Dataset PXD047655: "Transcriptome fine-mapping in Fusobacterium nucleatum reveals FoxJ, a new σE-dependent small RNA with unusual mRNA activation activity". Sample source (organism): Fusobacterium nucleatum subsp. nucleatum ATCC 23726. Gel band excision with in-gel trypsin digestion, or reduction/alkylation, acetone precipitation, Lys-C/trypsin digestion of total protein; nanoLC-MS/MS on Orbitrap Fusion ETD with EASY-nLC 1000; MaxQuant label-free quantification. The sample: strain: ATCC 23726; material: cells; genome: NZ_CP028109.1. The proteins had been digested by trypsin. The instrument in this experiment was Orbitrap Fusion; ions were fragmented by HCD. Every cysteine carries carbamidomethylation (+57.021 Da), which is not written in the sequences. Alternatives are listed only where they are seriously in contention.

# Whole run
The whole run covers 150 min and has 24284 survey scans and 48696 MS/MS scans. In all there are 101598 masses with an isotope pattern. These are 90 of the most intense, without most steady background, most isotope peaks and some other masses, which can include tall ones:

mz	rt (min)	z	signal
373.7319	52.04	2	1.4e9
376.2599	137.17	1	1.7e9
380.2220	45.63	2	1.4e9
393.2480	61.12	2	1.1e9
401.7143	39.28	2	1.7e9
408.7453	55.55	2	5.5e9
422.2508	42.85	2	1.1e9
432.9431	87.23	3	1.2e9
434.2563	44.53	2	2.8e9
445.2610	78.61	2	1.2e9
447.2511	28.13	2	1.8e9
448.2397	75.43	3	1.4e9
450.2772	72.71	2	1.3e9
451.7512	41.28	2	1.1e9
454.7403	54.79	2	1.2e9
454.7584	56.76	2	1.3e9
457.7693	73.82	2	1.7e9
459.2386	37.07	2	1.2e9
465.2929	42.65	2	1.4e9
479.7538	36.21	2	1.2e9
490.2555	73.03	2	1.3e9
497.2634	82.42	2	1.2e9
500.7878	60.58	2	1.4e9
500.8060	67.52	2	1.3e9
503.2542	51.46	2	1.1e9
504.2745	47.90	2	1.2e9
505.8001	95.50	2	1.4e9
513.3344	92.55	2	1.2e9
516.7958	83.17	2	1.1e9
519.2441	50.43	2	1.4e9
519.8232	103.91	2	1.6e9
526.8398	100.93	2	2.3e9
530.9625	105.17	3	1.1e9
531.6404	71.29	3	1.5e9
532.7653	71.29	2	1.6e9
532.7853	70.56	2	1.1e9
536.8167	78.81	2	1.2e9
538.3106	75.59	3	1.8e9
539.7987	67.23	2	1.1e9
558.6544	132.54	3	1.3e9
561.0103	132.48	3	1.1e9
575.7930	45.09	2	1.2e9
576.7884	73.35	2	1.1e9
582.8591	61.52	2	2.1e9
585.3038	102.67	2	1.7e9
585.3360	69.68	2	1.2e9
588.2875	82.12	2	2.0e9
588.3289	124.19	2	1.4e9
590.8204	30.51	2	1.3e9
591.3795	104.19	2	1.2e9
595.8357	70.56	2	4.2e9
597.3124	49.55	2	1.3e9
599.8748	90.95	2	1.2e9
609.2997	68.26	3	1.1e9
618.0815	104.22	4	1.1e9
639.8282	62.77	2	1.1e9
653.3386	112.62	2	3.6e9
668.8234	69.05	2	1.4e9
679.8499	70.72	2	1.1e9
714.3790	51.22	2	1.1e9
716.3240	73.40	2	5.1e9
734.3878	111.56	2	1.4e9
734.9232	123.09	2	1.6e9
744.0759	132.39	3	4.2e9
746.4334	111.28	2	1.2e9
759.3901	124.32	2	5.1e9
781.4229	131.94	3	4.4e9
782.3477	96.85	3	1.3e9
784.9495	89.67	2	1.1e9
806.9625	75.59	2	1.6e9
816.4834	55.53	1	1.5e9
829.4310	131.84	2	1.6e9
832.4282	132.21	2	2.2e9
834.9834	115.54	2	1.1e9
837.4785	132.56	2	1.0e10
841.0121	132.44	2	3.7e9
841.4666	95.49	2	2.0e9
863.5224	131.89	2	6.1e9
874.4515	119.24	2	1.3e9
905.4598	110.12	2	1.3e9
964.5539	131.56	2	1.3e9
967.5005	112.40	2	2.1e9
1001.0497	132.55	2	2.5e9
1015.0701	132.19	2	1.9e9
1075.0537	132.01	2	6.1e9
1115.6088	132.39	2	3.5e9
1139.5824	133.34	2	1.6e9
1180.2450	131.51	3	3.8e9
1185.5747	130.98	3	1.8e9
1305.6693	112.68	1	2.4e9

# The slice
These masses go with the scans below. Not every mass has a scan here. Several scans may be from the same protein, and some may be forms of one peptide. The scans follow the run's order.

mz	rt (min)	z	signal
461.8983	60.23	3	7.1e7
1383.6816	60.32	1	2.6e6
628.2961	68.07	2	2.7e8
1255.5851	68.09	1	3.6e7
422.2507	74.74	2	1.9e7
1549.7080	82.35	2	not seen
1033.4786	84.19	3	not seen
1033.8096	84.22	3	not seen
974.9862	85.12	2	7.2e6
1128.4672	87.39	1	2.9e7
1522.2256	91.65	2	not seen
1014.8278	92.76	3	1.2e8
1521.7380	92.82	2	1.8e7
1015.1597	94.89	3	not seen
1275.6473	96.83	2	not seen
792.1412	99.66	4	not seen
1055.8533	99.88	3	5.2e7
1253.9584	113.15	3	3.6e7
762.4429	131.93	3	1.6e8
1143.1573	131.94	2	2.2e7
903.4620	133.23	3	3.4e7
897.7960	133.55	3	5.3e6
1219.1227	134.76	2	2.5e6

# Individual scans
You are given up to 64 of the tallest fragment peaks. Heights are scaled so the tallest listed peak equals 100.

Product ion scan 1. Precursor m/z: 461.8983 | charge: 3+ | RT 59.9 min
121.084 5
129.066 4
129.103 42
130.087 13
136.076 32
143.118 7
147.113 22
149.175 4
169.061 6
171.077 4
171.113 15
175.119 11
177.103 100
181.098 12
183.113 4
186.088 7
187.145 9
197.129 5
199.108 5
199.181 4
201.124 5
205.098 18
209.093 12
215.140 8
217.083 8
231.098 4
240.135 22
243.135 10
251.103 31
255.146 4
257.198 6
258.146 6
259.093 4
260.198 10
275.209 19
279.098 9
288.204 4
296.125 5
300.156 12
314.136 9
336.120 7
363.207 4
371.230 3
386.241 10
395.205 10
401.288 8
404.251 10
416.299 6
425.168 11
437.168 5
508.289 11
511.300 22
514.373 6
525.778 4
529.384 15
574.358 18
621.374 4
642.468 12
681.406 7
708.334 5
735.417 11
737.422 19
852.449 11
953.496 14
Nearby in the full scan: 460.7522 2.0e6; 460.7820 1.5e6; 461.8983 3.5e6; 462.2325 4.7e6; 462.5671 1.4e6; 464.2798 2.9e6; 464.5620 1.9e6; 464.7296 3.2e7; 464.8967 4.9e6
Hits: {"GFEPTDYGIEKK": "99%"}
From: 3-oxoacyl-[acyl-carrier-protein] synthase 2 (fabF, D5RC74)
What each peak is: 177.103 (a2), 129.103 (y1-H2O), 136.076 (immonium Y), 147.113 (y1), 737.422 (y6), 275.209 (y2), 205.098 (b2), 574.358 (y5), 953.496 (y8), 130.087 (y1-NH3), 300.156 (internal-GIE), 852.449 (y7), 386.241 (y3-H2O), 404.251 (y3), 314.136 (internal-PTD), 336.120 (internal-DYG), 257.198 (y2-H2O), 296.125 (internal-PTD-H2O), 437.168 (internal-TDYG), 525.778 (y9(2+)), 371.230 (internal-IEK)
Looks chimeric with: GQNLLGYR [z=2] - 175.119 (y1), 186.088 (b2), 395.205 (y3), 508.289 (y4), 621.374 (y5), 735.417 (y6)

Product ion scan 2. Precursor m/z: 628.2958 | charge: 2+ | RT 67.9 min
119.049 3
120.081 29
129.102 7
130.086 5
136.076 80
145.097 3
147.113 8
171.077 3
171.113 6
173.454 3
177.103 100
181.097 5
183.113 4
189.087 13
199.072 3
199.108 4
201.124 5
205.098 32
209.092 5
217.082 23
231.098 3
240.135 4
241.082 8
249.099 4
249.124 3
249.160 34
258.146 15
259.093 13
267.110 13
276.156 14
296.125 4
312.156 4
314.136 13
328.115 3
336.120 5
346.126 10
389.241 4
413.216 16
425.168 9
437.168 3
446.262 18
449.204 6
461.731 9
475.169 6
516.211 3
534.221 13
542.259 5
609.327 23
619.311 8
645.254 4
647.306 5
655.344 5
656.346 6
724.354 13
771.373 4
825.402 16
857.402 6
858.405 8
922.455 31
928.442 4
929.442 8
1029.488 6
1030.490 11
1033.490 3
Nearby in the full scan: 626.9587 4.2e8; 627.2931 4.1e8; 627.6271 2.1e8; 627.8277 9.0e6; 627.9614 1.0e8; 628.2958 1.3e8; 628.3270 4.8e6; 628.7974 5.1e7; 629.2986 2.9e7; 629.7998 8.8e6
Relative to scan 1, the neutral mass is about 128.10 Da lighter. The peaks in common include that scan's b2 and y1. Moved by the same mass: that scan's y3 to 276.156 (y2 here), y5 to 446.262 (y4 here), y6 to 609.327 (y5 here), y7 to 724.354 (y6 here), y8 to 825.402 (y7 here).
Hits: {"GFEPTDYGIEK": "99%"}
From: 3-oxoacyl-[acyl-carrier-protein] synthase 2 (fabF, D5RC74)
What each peak is: 177.103 (a2), 136.076 (immonium Y), 205.098 (b2), 922.455 (y8), 120.081 (immonium F), 609.327 (y5), 217.082 (internal-TD), 446.262 (y4), 825.402 (y7), 258.146 (y2-H2O), 276.156 (y2), 724.354 (y6), 314.136 (internal-PTD), 189.087 (internal-TD-CO), 534.221 (internal-PTDYG), 461.731 (y8(2+)), 147.113 (y1), 129.102 (y1-H2O), 171.113 (internal-GI), 449.204 (internal-DYGI), 130.086 (y1-NH3), 647.306 (internal-PTDYGI), 336.120 (internal-DYG), 181.097 (internal-PT-H2O), 389.241 (y3), 199.108 (internal-PT), 296.125 (internal-PTD-H2O), 1033.490 (y9-H2O), 437.168 (internal-TDYG), 199.072 (internal-TD-H2O)
Looks chimeric with: YLSEEEVTASDLEHEK [z=3] - 413.216 (y3), 542.259 (y4), 655.344 (y5), 857.402 (y7), 928.442 (y8), 1029.488 (y9)

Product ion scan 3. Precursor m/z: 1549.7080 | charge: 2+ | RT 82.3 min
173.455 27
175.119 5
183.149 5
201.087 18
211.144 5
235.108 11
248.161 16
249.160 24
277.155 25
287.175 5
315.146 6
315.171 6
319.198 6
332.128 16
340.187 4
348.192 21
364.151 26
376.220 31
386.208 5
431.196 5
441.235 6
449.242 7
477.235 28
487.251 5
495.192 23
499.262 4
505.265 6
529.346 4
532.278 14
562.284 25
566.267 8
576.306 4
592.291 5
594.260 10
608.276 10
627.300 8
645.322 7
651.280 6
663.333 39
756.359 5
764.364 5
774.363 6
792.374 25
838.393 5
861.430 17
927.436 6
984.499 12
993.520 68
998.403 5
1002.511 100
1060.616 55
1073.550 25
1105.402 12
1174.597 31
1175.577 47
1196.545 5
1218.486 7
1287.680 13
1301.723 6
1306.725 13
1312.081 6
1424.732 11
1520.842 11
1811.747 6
Hits: {"IYAEMVGYGETCDANHITAPIETGEGATK": "99%"}
From: 3-oxoacyl-[acyl-carrier-protein] synthase 2 (fabF, D5RC74)
What each peak is: 1002.511 (y10), 663.333 (y7), 376.220 (y4), 1174.597 (y12), 477.235 (b4), 364.151 (internal-YAE), 562.284 (y6), 277.155 (b2), 792.374 (y8), 1073.550 (y11), 249.160 (a2), 495.192 (internal-YAEM), 348.192 (b3), 201.087 (internal-AE), 248.161 (y2), 332.128 (internal-AEM), 1287.680 (y13), 984.499 (y10-H2O), 1424.732 (y14), 235.108 (internal-YA), 608.276 (b5), 627.300 (internal-PIETGE), 645.322 (y7-H2O), 449.242 (a4), 927.436 (b8), 1811.747 (b16), 505.265 (y5), 774.363 (y8-H2O), 441.235 (internal-PIET), 319.198 (y3), 487.251 (y5-H2O), 183.149 (internal-PI-CO), 764.364 (b7), 1196.545 (y23(2+)), 211.144 (internal-PI), 431.196 (internal-AEMV), 340.187 (internal-PIE)

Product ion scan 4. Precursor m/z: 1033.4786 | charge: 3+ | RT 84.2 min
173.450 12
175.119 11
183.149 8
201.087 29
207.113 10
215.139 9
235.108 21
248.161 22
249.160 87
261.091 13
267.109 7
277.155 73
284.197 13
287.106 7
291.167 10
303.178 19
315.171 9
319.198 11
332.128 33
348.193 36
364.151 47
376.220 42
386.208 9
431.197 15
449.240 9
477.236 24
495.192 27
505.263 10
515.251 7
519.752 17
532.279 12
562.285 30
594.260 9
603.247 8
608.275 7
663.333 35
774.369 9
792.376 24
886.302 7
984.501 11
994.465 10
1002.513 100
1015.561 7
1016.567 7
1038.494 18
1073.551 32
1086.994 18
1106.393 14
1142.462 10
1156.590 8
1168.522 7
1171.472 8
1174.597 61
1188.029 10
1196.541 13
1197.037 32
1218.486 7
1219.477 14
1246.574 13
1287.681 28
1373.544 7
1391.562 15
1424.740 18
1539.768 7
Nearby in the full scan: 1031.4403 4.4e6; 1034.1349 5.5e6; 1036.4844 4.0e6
Same neutral mass as scan 3, at another charge, but 2 min later. Shared peaks include scan 3's y7, y8, y10, y11, y12, y13, y14 and y23(2+).
Hits: {"IYAEMVGYGETCDANHITAPIETGEGATK": "99%"}
From: 3-oxoacyl-[acyl-carrier-protein] synthase 2 (fabF, D5RC74)
What each peak is: 1002.513 (y10), 249.160 (a2), 277.155 (b2), 1174.597 (y12), 364.151 (internal-YAE), 376.220 (y4), 348.193 (b3), 663.333 (y7), 332.128 (internal-AEM), 1073.551 (y11), 1197.037 (y23(2+) 13C), 562.285 (y6), 201.087 (internal-AE), 1287.681 (y13), 495.192 (internal-YAEM), 477.236 (b4), 792.376 (y8), 248.161 (y2), 235.108 (internal-YA), 1424.740 (y14), 431.197 (internal-AEMV), 1196.541 (y23(2+)), 261.091 (internal-EM), 319.198 (y3), 984.501 (y10-H2O), 1188.029 (y23-NH3(2+)), 207.113 (internal-YA-CO), 505.263 (y5), 215.139 (internal-IT), 774.369 (y8-H2O), 449.240 (a4), 1156.590 (y12-H2O), 608.275 (b5)

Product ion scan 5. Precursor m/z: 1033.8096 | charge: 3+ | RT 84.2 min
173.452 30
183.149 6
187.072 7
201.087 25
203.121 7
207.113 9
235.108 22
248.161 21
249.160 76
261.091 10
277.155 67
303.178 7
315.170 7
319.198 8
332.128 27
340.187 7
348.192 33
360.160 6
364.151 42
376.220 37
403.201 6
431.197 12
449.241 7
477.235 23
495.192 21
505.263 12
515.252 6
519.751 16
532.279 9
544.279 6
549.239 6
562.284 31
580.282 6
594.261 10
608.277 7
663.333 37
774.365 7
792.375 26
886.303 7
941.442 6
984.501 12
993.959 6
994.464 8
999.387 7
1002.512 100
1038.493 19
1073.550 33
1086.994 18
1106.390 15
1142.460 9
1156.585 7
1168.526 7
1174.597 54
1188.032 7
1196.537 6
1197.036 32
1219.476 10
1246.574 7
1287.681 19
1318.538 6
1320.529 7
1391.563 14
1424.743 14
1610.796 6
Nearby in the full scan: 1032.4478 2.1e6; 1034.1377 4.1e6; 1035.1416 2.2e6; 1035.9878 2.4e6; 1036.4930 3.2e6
Against scan 4, this peptide measures about 0.99 Da heavier. The peaks in common include scan 4's y6, y7, y8, y10, y11, y12, y13 and y14. Moved by the same mass, divided by the ion's charge: scan 4's y23(2+) to 1197.036.
Hits: {"IYAEMVGYGETCDAN[Deamidated]HITAPIETGEGATK": "95%"}
From: 3-oxoacyl-[acyl-carrier-protein] synthase 2 (fabF, D5RC74)
What each peak is: 1002.512 (y10), 249.160 (a2), 277.155 (b2), 1174.597 (y12), 364.151 (internal-YAE), 376.220 (y4), 663.333 (y7), 1073.550 (y11), 348.192 (b3), 1197.036 (y23(2+)), 562.284 (y6), 332.128 (internal-AEM), 792.375 (y8), 201.087 (internal-AE), 477.235 (b4), 235.108 (internal-YA), 248.161 (y2), 495.192 (internal-YAEM), 1287.681 (y13), 1086.994 (y21(2+)), 1424.743 (y14), 984.501 (y10-H2O), 505.263 (y5), 431.197 (internal-AEMV), 261.091 (internal-EM), 207.113 (internal-YA-CO), 994.464 (y19(2+) 13C), 319.198 (y3), 1188.032 (y23-H2O(2+)), 1246.574 (y24(2+)), 187.072 (internal-GE), 774.365 (y8-H2O), 1156.585 (y12-H2O), 340.187 (internal-PIE), 1168.526 (y22(2+)), 449.241 (a4), 608.277 (b5), 993.959 (y19(2+)), 544.279 (y6-H2O), 580.282 (a5), 1610.796 (y16), 1196.537 (b11-H2O), 360.160 (internal-EMV)

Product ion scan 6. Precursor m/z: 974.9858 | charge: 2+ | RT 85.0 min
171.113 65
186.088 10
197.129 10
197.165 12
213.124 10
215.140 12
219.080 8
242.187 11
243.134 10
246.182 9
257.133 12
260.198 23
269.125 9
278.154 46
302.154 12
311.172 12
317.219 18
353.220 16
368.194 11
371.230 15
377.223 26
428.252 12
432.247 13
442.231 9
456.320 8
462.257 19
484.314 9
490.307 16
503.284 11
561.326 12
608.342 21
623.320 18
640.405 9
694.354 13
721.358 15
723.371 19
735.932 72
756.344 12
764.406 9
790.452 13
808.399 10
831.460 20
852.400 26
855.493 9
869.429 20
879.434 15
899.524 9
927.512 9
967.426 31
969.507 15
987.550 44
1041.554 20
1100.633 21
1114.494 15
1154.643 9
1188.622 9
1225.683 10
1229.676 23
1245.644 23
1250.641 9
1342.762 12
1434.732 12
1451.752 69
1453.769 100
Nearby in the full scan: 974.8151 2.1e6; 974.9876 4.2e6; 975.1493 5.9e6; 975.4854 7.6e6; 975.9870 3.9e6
Hits: {"VAMSN[Deamidated]SLGFGGHNSVIVMK": "95%"}
From: 3-oxoacyl-[acyl-carrier-protein] synthase 2 (fabF, D5RC74)
What each peak is: 171.113 (b2), 278.154 (y2), 377.223 (y3), 1245.644 (y12), 1041.554 (y10), 623.320 (y12(2+)), 490.307 (y4), 790.452 (y7), 302.154 (b3), 927.512 (y8), 1188.622 (y11)

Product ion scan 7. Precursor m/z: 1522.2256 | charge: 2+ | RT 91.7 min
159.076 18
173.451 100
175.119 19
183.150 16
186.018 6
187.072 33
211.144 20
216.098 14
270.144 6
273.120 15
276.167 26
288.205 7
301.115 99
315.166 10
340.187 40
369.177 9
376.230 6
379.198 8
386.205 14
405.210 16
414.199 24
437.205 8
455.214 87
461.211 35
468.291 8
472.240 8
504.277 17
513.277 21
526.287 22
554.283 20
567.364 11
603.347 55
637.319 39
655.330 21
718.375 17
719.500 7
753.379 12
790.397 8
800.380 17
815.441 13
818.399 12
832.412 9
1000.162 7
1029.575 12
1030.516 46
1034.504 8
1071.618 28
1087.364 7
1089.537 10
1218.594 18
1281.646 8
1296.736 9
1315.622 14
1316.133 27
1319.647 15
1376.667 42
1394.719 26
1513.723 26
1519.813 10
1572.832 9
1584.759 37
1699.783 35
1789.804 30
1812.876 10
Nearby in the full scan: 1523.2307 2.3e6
Hits: {"DANIPLEDVTYIN[Deamidated]AHGTSTPTNDVVETR": "99%"}
From: 3-oxoacyl-[acyl-carrier-protein] synthase 2 (fabF, D5RC74)
What each peak is: 301.115 (b3), 455.214 (internal-PLED), 603.347 (y5), 1030.516 (y9), 1376.667 (y13), 340.187 (internal-PLE), 1584.759 (y15), 1699.783 (y16), 187.072 (b2), 1513.723 (y14), 276.167 (y2), 414.199 (b4), 655.330 (internal-PLEDVT), 554.283 (internal-PLEDV), 211.144 (internal-IP), 175.119 (y1), 159.076 (a2), 1218.594 (y11), 718.375 (y6), 504.277 (y4), 405.210 (y3), 183.150 (internal-IP-CO), 273.120 (a3), 1319.647 (y12), 216.098 (internal-TN), 386.205 (a4), 753.379 (b7), 1812.876 (y17), 832.412 (y7)

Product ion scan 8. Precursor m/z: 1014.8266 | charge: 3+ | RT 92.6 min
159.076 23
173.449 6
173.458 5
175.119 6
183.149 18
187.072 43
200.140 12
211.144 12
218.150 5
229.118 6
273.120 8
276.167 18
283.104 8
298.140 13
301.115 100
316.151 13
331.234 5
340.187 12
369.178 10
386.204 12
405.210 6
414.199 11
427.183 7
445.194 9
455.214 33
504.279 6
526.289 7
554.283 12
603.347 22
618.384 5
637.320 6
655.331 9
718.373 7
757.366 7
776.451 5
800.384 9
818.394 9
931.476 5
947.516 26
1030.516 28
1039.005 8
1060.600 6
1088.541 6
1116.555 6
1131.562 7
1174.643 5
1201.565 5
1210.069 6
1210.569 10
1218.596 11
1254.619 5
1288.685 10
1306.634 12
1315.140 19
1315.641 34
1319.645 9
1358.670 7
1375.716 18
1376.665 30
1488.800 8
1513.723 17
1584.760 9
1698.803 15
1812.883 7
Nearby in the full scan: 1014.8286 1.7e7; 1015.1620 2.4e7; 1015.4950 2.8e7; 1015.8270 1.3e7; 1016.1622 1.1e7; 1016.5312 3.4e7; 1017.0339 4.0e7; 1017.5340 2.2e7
Compared with scan 7, the neutral mass is about 0.98 Da lighter. The peaks in common include scan 7's y5, y6, y9, y11, y12, y13, y14 and y15. Shifted by that mass: scan 7's y16 to 1698.803.
Hits: {"DANIPLEDVTYINAHGTSTPTNDVVETR": "99%"}
From: 3-oxoacyl-[acyl-carrier-protein] synthase 2 (fabF, D5RC74)
What each peak is: 301.115 (b3), 187.072 (b2), 1315.641 (y24(2+) 13C), 455.214 (internal-PLED), 1376.665 (y13), 1030.516 (y9), 159.076 (a2), 603.347 (y5), 1315.140 (y24(2+)), 276.167 (y2), 183.149 (internal-IP-CO), 1513.723 (y14), 1698.803 (y16), 298.140 (internal-DVT-H2O), 316.151 (internal-DVT), 1306.634 (y24-NH3(2+)), 554.283 (internal-PLEDV), 386.204 (a4), 340.187 (internal-PLE), 211.144 (internal-IP), 414.199 (b4), 1218.596 (y11), 1210.569 (y22(2+) 13C), 655.331 (internal-PLEDVT), 1319.645 (y12), 445.194 (internal-EDVT), 1584.760 (y15), 283.104 (b3-H2O), 273.120 (a3), 757.366 (y14(2+)), 718.373 (y6), 1131.562 (y10), 405.210 (y3), 504.279 (y4), 1210.069 (y22(2+)), 229.118 (internal-VE), 175.119 (y1), 1201.565 (y11-NH3)

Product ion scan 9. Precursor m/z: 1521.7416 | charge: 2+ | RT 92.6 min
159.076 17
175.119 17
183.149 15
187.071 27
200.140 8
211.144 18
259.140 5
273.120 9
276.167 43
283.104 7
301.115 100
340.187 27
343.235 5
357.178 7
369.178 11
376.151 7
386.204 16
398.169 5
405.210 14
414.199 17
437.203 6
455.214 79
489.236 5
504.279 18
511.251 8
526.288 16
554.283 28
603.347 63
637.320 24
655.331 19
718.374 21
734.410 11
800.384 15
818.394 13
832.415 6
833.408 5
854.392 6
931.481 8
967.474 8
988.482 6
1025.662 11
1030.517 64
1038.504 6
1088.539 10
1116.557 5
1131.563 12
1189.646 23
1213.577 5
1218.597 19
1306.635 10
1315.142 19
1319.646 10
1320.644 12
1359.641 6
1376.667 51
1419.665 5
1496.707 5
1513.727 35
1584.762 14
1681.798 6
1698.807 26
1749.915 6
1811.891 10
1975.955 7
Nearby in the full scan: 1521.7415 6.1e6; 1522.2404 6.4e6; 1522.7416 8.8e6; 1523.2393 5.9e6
Same neutral mass as scan 8, at another charge and at about the same time. Recurring here: that scan's y10, y11, y12, y13, y14, y15, y16 and y24(2+).
Hits: {"DANIPLEDVTYINAHGTSTPTNDVVETR": "99%"}
From: 3-oxoacyl-[acyl-carrier-protein] synthase 2 (fabF, D5RC74)
What each peak is: 301.115 (b3), 455.214 (internal-PLED), 1030.517 (y9), 603.347 (y5), 1376.667 (y13), 276.167 (y2), 1513.727 (y14), 554.283 (internal-PLEDV), 187.071 (b2), 340.187 (internal-PLE), 1698.807 (y16), 718.374 (y6), 1315.142 (y24(2+)), 1218.597 (y11), 655.331 (internal-PLEDVT), 211.144 (internal-IP), 504.279 (y4), 159.076 (a2), 175.119 (y1), 414.199 (b4), 386.204 (a4), 183.149 (internal-IP-CO), 1584.762 (y15), 405.210 (y3), 1131.563 (y10), 1320.644 (y12 13C), 1306.635 (y24-NH3(2+)), 1811.891 (y17), 1319.646 (y12), 273.120 (a3), 511.251 (b5), 967.474 (b9), 283.104 (b3-H2O), 1359.641 (y13-NH3), 832.415 (y7), 1038.504 (y19(2+)), 1496.707 (y14-NH3), 259.140 (y2-NH3), 1213.577 (b11-H2O)

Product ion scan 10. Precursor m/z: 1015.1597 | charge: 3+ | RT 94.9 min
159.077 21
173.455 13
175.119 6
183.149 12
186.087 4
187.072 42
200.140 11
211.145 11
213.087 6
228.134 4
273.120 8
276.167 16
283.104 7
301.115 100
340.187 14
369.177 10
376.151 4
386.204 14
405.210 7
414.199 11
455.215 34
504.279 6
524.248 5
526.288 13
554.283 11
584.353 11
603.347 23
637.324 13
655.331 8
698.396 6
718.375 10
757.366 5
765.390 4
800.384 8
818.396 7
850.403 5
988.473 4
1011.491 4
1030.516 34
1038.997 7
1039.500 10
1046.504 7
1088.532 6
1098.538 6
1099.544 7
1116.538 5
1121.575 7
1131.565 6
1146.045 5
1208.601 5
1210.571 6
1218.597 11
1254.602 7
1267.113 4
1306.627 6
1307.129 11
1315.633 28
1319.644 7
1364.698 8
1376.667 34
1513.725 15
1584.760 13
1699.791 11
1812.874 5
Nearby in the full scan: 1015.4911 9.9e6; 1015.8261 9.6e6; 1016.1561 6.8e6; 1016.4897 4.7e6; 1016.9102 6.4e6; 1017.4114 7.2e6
Same neutral mass as scan 7, in a different charge state, but 3 min later. Recurring here: that scan's y9, y11, y12, y13, y14, y15, y16 and y17.
Hits: {"DANIPLEDVTYIN[Deamidated]AHGTSTPTNDVVETR": "98%"}
From: 3-oxoacyl-[acyl-carrier-protein] synthase 2 (fabF, D5RC74)
What each peak is: 301.115 (b3), 187.072 (b2), 1376.667 (y13), 455.215 (internal-PLED), 1030.516 (y9), 1315.633 (y24(2+)), 603.347 (y5), 159.077 (a2), 276.167 (y2), 1513.725 (y14), 386.204 (a4), 340.187 (internal-PLE), 1584.760 (y15), 183.149 (internal-IP-CO), 1218.597 (y11), 414.199 (b4), 211.145 (internal-IP), 200.140 (internal-NI-CO), 1307.129 (y24-NH3(2+)), 554.283 (internal-PLEDV), 1699.791 (y16), 1039.500 (y19(2+) 13C), 718.375 (y6), 273.120 (a3), 655.331 (internal-PLEDVT), 405.210 (y3), 283.104 (b3-H2O), 1319.644 (y12), 1038.997 (y19(2+)), 1131.565 (y10), 1210.571 (y22(2+)), 1088.532 (y20(2+)), 504.279 (y4), 1306.627 (y24-H2O(2+)), 175.119 (y1), 1146.045 (y21(2+)), 1812.874 (y17), 757.366 (y14(2+)), 850.403 (y16(2+)), 186.087 (internal-AN), 988.473 (y18(2+)), 228.134 (internal-NI), 1267.113 (y23(2+))

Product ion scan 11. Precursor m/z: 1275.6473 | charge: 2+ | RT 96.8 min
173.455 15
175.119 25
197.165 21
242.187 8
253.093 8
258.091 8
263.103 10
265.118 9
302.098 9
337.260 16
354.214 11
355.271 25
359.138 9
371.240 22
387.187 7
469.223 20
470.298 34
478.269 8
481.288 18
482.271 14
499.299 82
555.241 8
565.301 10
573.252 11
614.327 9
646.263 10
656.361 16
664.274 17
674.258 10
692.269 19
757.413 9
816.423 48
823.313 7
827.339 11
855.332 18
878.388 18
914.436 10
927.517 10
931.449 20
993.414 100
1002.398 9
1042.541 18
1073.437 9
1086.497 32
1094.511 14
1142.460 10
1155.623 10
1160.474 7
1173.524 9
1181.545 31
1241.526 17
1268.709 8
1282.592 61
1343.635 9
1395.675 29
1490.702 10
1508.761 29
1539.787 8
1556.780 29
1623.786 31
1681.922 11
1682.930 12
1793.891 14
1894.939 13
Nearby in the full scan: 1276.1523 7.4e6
Hits: {"KLIDGETGIDLITSYDTTDQPVR": "99%"}
From: 3-oxoacyl-[acyl-carrier-protein] synthase 2 (fabF, D5RC74)
What each peak is: 499.299 (y4), 1282.592 (y11), 816.423 (y7), 470.298 (b4), 1181.545 (y10), 1623.786 (y14), 1508.761 (y13), 1395.675 (y12), 355.271 (b3), 175.119 (y1), 371.240 (y3), 931.449 (y8), 481.288 (y4-H2O), 1042.541 (b10), 337.260 (b3-H2O), 656.361 (b6), 1094.511 (y9), 482.271 (y4-NH3), 1793.891 (y16), 1894.939 (y17), 354.214 (y3-NH3), 927.517 (b9), 1155.623 (b11), 302.098 (internal-DGE), 757.413 (b7), 614.327 (y5), 1268.709 (b12), 242.187 (b2), 387.187 (internal-TGID)

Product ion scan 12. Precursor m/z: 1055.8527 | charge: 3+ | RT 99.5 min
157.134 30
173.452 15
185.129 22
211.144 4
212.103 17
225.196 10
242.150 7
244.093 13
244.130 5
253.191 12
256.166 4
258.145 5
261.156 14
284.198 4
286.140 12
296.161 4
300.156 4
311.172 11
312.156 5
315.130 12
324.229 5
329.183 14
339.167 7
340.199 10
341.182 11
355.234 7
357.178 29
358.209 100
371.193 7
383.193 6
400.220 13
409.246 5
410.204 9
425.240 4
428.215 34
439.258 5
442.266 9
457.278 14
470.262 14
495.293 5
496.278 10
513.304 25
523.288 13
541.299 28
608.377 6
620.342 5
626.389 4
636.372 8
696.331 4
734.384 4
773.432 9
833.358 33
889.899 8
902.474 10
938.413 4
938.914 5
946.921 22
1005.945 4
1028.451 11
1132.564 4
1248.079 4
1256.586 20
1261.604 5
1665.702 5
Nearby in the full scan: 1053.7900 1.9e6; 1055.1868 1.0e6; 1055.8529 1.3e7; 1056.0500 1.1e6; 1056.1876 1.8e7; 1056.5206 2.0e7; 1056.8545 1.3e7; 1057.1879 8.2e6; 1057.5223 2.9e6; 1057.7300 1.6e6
Hits: {"AIADGIIPPTINLHETEEECDLNYVPNK": "90%"}
From: 3-oxoacyl-[acyl-carrier-protein] synthase 2 (fabF, D5RC74)
What each peak is: 358.209 (y3), 428.215 (b5), 157.134 (a2), 357.178 (internal-IADG), 541.299 (b6), 513.304 (a6), 185.129 (b2), 1256.586 (y21(2+)), 212.103 (internal-PN), 329.183 (internal-TIN), 457.278 (y4), 261.156 (y2), 244.093 (internal-ADG), 400.220 (a5), 523.288 (b6-H2O), 286.140 (internal-DGI), 341.182 (y3-NH3), 311.172 (internal-VPN), 340.199 (y3-H2O), 442.266 (internal-TINL), 410.204 (b5-H2O), 636.372 (b7-H2O), 371.193 (b4), 324.229 (internal-IIP), 244.130 (y2-NH3), 409.246 (internal-IPPT), 938.914 (y15(2+)), 620.342 (y5), 284.198 (internal-GII), 256.166 (b3), 1248.079 (y21-NH3(2+)), 296.161 (internal-PPT), 300.156 (internal-IAD), 734.384 (y6), 211.144 (internal-IP)

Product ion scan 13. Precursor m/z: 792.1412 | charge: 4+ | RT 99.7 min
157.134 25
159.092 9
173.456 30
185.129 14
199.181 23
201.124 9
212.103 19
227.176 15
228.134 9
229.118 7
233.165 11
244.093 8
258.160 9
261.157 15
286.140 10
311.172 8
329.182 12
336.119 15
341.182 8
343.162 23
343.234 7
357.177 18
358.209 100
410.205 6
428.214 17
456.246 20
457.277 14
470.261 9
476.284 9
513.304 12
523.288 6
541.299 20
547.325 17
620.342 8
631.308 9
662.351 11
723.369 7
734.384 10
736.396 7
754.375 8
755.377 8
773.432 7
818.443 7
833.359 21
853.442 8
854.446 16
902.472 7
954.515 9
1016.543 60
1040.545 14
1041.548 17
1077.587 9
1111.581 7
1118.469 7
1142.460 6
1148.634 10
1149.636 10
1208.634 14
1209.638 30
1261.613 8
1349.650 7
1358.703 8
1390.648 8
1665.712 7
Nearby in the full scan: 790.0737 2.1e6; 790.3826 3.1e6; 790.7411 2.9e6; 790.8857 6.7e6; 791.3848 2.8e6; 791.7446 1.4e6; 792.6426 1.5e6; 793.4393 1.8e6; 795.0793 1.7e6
Same neutral mass as scan 12, in a different charge state and at about the same time. Recurring here: scan 12's b2, b5, b6, y2, y3, y4, y5 and y6.
Hits: {"AIADGIIPPTINLHETEEECDLNYVPNK": "90%"}
From: 3-oxoacyl-[acyl-carrier-protein] synthase 2 (fabF, D5RC74)
What each peak is: 358.209 (y3), 157.134 (a2), 343.162 (internal-DLN), 541.299 (b6), 357.177 (internal-IADG), 428.214 (b5), 261.157 (y2), 185.129 (b2), 457.277 (y4), 329.182 (internal-TIN), 513.304 (a6), 734.384 (y6), 286.140 (internal-DGI), 620.342 (y5), 311.172 (internal-VPN), 341.182 (y3-NH3), 244.093 (internal-ADG), 523.288 (b6-H2O), 410.205 (b5-H2O)

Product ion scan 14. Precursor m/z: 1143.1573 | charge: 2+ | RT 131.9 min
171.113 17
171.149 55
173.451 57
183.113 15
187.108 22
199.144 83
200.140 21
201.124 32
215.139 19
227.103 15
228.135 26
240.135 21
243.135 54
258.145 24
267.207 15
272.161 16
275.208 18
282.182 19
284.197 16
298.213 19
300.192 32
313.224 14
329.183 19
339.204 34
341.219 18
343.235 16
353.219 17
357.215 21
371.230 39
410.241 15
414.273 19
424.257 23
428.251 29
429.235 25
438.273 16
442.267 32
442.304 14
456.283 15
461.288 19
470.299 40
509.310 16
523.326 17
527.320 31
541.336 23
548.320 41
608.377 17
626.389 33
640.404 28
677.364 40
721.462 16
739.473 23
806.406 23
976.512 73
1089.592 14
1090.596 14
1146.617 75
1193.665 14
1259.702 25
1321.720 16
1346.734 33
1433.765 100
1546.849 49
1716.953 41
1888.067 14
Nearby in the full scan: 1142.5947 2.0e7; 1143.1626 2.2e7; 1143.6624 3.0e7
Hits: {"VVVTGLGLISSLGIGLEESWKK": "99%"}
From: 3-oxoacyl-[acyl-carrier-protein] synthase 2 (fabF, D5RC74)
What each peak is: 1433.765 (y13), 199.144 (b2), 1146.617 (y10), 976.512 (y8), 171.149 (a2), 243.135 (internal-LE), 1546.849 (y14), 548.320 (y4), 1716.953 (y16), 677.364 (y5), 371.230 (internal-VTGL), 626.389 (b7), 1346.734 (y12), 300.192 (internal-VVT), 201.124 (internal-VT), 228.135 (internal-GLG), 1259.702 (y11), 258.145 (internal-VTG), 739.473 (b8), 806.406 (y6), 240.135 (internal-VTG-H2O), 357.215 (internal-VVTG), 215.139 (internal-LE-CO), 298.213 (b3), 282.182 (internal-VVT-H2O), 461.288 (y3), 329.183 (internal-TGLG), 341.219 (internal-GLGL), 275.208 (y2), 608.377 (b7-H2O), 171.113 (internal-GL), 284.197 (internal-LGL), 438.273 (b5-H2O), 272.161 (internal-TGL), 721.462 (b8-H2O), 456.283 (b5), 183.113 (internal-VT-H2O), 1090.596 (y9 13C), 1089.592 (y9)

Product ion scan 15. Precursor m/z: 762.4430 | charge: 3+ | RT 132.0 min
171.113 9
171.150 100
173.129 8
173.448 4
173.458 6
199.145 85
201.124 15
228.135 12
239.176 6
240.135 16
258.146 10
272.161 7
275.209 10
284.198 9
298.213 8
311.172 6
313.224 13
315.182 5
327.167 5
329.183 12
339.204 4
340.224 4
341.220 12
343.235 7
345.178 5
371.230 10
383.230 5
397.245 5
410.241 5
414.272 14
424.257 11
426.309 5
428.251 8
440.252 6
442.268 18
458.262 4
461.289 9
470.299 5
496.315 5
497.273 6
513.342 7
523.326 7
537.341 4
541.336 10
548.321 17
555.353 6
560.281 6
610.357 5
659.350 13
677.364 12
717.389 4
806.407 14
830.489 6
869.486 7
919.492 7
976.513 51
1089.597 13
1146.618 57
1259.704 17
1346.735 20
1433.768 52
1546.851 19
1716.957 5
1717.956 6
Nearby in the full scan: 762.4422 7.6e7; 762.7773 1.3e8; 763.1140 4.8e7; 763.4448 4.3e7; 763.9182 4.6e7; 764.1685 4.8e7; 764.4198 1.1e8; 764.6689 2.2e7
The same neutral mass as scan 14, in a different charge state and at about the same time. Recurring here: scan 14's y8, y9, y10, y11, y12, y13, y14 and y16.
Hits: {"VVVTGLGLISSLGIGLEESWKK": "99%"}
From: 3-oxoacyl-[acyl-carrier-protein] synthase 2 (fabF, D5RC74)
What each peak is: 171.150 (a2), 199.145 (b2), 1146.618 (y10), 1433.768 (y13), 976.513 (y8), 1346.735 (y12), 1546.851 (y14), 548.321 (y4), 1259.704 (y11), 240.135 (internal-VTG-H2O), 201.124 (internal-VT), 806.407 (y6), 659.350 (y5-H2O), 1089.597 (y9), 228.135 (internal-GLG), 677.364 (y5), 329.183 (internal-TGLG), 341.220 (internal-GLGL), 275.209 (y2), 371.230 (internal-VTGL), 258.146 (internal-VTG), 284.198 (internal-LGL), 461.289 (y3), 171.113 (internal-GL), 173.129 (internal-VT-CO), 298.213 (b3), 919.492 (y7), 272.161 (internal-TGL), 1717.956 (y16 13C), 315.182 (internal-WK), 1716.957 (y16), 345.178 (internal-SSLG), 717.389 (y13(2+))

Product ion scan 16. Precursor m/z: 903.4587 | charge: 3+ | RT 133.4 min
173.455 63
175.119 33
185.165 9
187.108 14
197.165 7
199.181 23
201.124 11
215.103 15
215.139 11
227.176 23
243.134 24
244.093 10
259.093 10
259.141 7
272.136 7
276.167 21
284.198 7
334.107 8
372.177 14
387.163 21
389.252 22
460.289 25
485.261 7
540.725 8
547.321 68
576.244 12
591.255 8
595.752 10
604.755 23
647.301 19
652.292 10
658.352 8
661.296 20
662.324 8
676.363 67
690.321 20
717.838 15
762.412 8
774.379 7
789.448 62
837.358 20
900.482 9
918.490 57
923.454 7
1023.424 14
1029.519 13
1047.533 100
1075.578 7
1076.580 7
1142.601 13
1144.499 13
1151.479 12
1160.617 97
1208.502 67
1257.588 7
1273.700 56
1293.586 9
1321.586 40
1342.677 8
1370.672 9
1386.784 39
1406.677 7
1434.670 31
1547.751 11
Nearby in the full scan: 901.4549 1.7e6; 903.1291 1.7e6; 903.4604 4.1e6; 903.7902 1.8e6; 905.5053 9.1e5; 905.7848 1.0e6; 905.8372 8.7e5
Hits: {"DRDGFVM[Oxidation]GEGAGILILEELESALTR picked at isotope +1": "99%"}
From: 3-oxoacyl-[acyl-carrier-protein] synthase 2 (fabF, D5RC74)
What each peak is: 1047.533 (y9), 1160.617 (y10), 547.321 (y5), 676.363 (y6), 1208.502 (b12), 789.448 (y7), 918.490 (y8), 1273.700 (y11), 1321.586 (b13), 1386.784 (y12), 175.119 (y1), 1434.670 (b14), 460.289 (y4), 243.134 (internal-LE), 604.755 (b12(2+)), 227.176 (internal-IL), 199.181 (internal-IL-CO), 389.252 (y3), 387.163 (b3), 276.167 (y2), 661.296 (b13(2+)), 837.358 (b7), 690.321 (b6), 717.838 (b14(2+)), 1023.424 (b9), 372.177 (internal-LEE), 1029.519 (y9-H2O), 1142.601 (y10-H2O), 1144.499 (b12-CH4SO), 1151.479 (b11), 576.244 (b11(2+)), 215.139 (internal-LT), 1547.751 (b15), 652.292 (b13-H2O(2+)), 244.093 (internal-GEG), 595.752 (b12-H2O(2+)), 259.093 (internal-EE), 1370.672 (b14-CH4SO), 900.482 (y8-H2O), 1293.586 (a13), 662.324 (a6), 658.352 (y6-H2O), 334.107 (internal-M[Oxidation]GE), 591.255 (b5), 540.725 (b10(2+)), 284.198 (internal-GIL), 485.261 (internal-ILEE), 1257.588 (b13-CH4SO), 774.379 (b15(2+)), 272.136 (b2), 259.141 (y2-NH3), 1406.677 (a14)

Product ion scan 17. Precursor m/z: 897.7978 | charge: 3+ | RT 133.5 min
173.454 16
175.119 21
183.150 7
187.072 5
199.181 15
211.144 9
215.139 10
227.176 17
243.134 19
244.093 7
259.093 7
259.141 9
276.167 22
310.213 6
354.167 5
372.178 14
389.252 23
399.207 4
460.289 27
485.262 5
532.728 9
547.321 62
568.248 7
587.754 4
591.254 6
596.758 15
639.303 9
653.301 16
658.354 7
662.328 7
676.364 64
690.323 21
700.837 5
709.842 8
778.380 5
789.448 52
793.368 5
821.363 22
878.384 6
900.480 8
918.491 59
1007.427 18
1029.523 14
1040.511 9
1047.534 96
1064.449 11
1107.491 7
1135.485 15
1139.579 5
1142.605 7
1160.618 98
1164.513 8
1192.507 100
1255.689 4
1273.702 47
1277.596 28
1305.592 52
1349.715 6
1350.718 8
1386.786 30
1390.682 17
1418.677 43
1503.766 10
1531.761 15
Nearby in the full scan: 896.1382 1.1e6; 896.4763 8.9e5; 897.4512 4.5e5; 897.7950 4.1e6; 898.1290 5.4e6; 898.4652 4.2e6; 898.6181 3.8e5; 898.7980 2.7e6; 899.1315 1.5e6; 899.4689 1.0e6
Hits: {"DRDGFVMGEGAGILILEELESALTR": "99%"}
From: 3-oxoacyl-[acyl-carrier-protein] synthase 2 (fabF, D5RC74)
What each peak is: 1192.507 (b12), 1160.618 (y10), 1047.534 (y9), 676.364 (y6), 547.321 (y5), 918.491 (y8), 1305.592 (b13), 789.448 (y7), 1273.702 (y11), 1418.677 (b14), 1386.786 (y12), 1277.596 (a13), 460.289 (y4), 389.252 (y3), 276.167 (y2), 821.363 (b7), 175.119 (y1), 690.323 (b6), 243.134 (internal-LE), 1007.427 (b9), 1390.682 (a14), 227.176 (internal-IL), 653.301 (b13(2+)), 199.181 (internal-IL-CO), 596.758 (b12(2+)), 1531.761 (b15), 1135.485 (b11), 1029.523 (y9-H2O), 372.178 (internal-LEE), 1064.449 (b10), 215.139 (internal-LT), 1503.766 (a15), 532.728 (b10(2+)), 259.141 (y2-NH3), 1164.513 (a12), 900.480 (y8-H2O), 709.842 (b14(2+)), 662.328 (a6), 259.093 (internal-EE), 568.248 (b11(2+)), 658.354 (y6-H2O), 1107.491 (a11), 244.093 (internal-GEG), 1142.605 (y10-H2O), 591.254 (b5), 878.384 (b8), 354.167 (internal-LEE-H2O), 793.368 (a7), 187.072 (internal-GE), 485.262 (internal-ILEE), 700.837 (b14-H2O(2+)), 1255.689 (y11-H2O), 587.754 (b12-H2O(2+))

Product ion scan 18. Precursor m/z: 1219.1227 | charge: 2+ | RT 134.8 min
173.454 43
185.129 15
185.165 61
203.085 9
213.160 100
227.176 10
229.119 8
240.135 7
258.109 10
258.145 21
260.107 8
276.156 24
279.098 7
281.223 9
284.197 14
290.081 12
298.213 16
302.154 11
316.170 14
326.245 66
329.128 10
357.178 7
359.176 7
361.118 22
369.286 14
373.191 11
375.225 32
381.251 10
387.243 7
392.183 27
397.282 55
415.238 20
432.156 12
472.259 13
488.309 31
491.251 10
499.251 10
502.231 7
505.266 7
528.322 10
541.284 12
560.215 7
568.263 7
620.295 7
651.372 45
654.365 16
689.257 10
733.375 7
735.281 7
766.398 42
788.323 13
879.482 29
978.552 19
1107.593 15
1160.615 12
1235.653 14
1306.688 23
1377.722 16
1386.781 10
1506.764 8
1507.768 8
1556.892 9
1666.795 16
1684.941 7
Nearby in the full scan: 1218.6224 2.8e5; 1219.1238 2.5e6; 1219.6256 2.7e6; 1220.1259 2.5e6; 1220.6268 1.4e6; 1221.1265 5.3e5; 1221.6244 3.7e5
Hits: {"DGFVM[Oxidation]GEGAGILILEELESALTR picked at isotope +1": "45%", "VIIAMGSVCEAAQEVIDYLVEK": "25%"}
Different peptides fit this precursor.
From: 3-oxoacyl-[acyl-carrier-protein] synthase 2 (fabF, D5RC74), if the peptide is right
What each peak is for the leading candidate: 1160.615 (y10), 1386.781 (y12), 1556.892 (y14), 1684.941 (y16), 502.231 (b5-CH4SO)

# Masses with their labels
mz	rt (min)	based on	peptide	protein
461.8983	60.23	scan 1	GFEPTDYGIEKK	fabF
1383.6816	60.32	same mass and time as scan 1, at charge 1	GFEPTDYGIEKK	fabF
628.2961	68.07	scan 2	GFEPTDYGIEK	fabF
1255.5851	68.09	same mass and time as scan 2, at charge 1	GFEPTDYGIEK	fabF
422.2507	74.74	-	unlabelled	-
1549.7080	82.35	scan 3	IYAEMVGYGETCDANHITAPIETGEGATK	fabF
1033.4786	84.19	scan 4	IYAEMVGYGETCDANHITAPIETGEGATK	fabF
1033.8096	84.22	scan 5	IYAEMVGYGETCDAN[Deamidated]HITAPIETGEGATK	fabF
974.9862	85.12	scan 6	VAMSN[Deamidated]SLGFGGHNSVIVMK	fabF
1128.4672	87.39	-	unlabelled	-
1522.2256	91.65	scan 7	DANIPLEDVTYIN[Deamidated]AHGTSTPTNDVVETR	fabF
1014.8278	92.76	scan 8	DANIPLEDVTYINAHGTSTPTNDVVETR	fabF
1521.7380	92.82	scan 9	DANIPLEDVTYINAHGTSTPTNDVVETR	fabF
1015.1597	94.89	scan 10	DANIPLEDVTYIN[Deamidated]AHGTSTPTNDVVETR	fabF
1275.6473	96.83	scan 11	KLIDGETGIDLITSYDTTDQPVR	fabF
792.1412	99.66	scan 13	AIADGIIPPTINLHETEEECDLNYVPNK	fabF
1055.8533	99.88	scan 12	AIADGIIPPTINLHETEEECDLNYVPNK	fabF
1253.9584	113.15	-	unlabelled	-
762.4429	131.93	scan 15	VVVTGLGLISSLGIGLEESWKK	fabF
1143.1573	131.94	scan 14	VVVTGLGLISSLGIGLEESWKK	fabF
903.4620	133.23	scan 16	DRDGFVM[Oxidation]GEGAGILILEELESALTR picked at isotope +1	fabF
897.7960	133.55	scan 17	DRDGFVMGEGAGILILEELESALTR	fabF
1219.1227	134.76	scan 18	DGFVM[Oxidation]GEGAGILILEELESALTR picked at isotope +1 (only a guess)	fabF, if the peptide is right

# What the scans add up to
- Scans 1, 2, 3, 4, 5, 6, 7, 8, 9, 10, 11, 12, 13, 14, 15, 16 and 17: 9 peptides of 3-oxoacyl-[acyl-carrier-protein] synthase 2 (fabF, D5RC74). These scans cover residues 4-47, 54-65, 225-249, 253-281, 289-316, 356-383 and 391-409 of its 413 residues. Scan 18 may belong here too.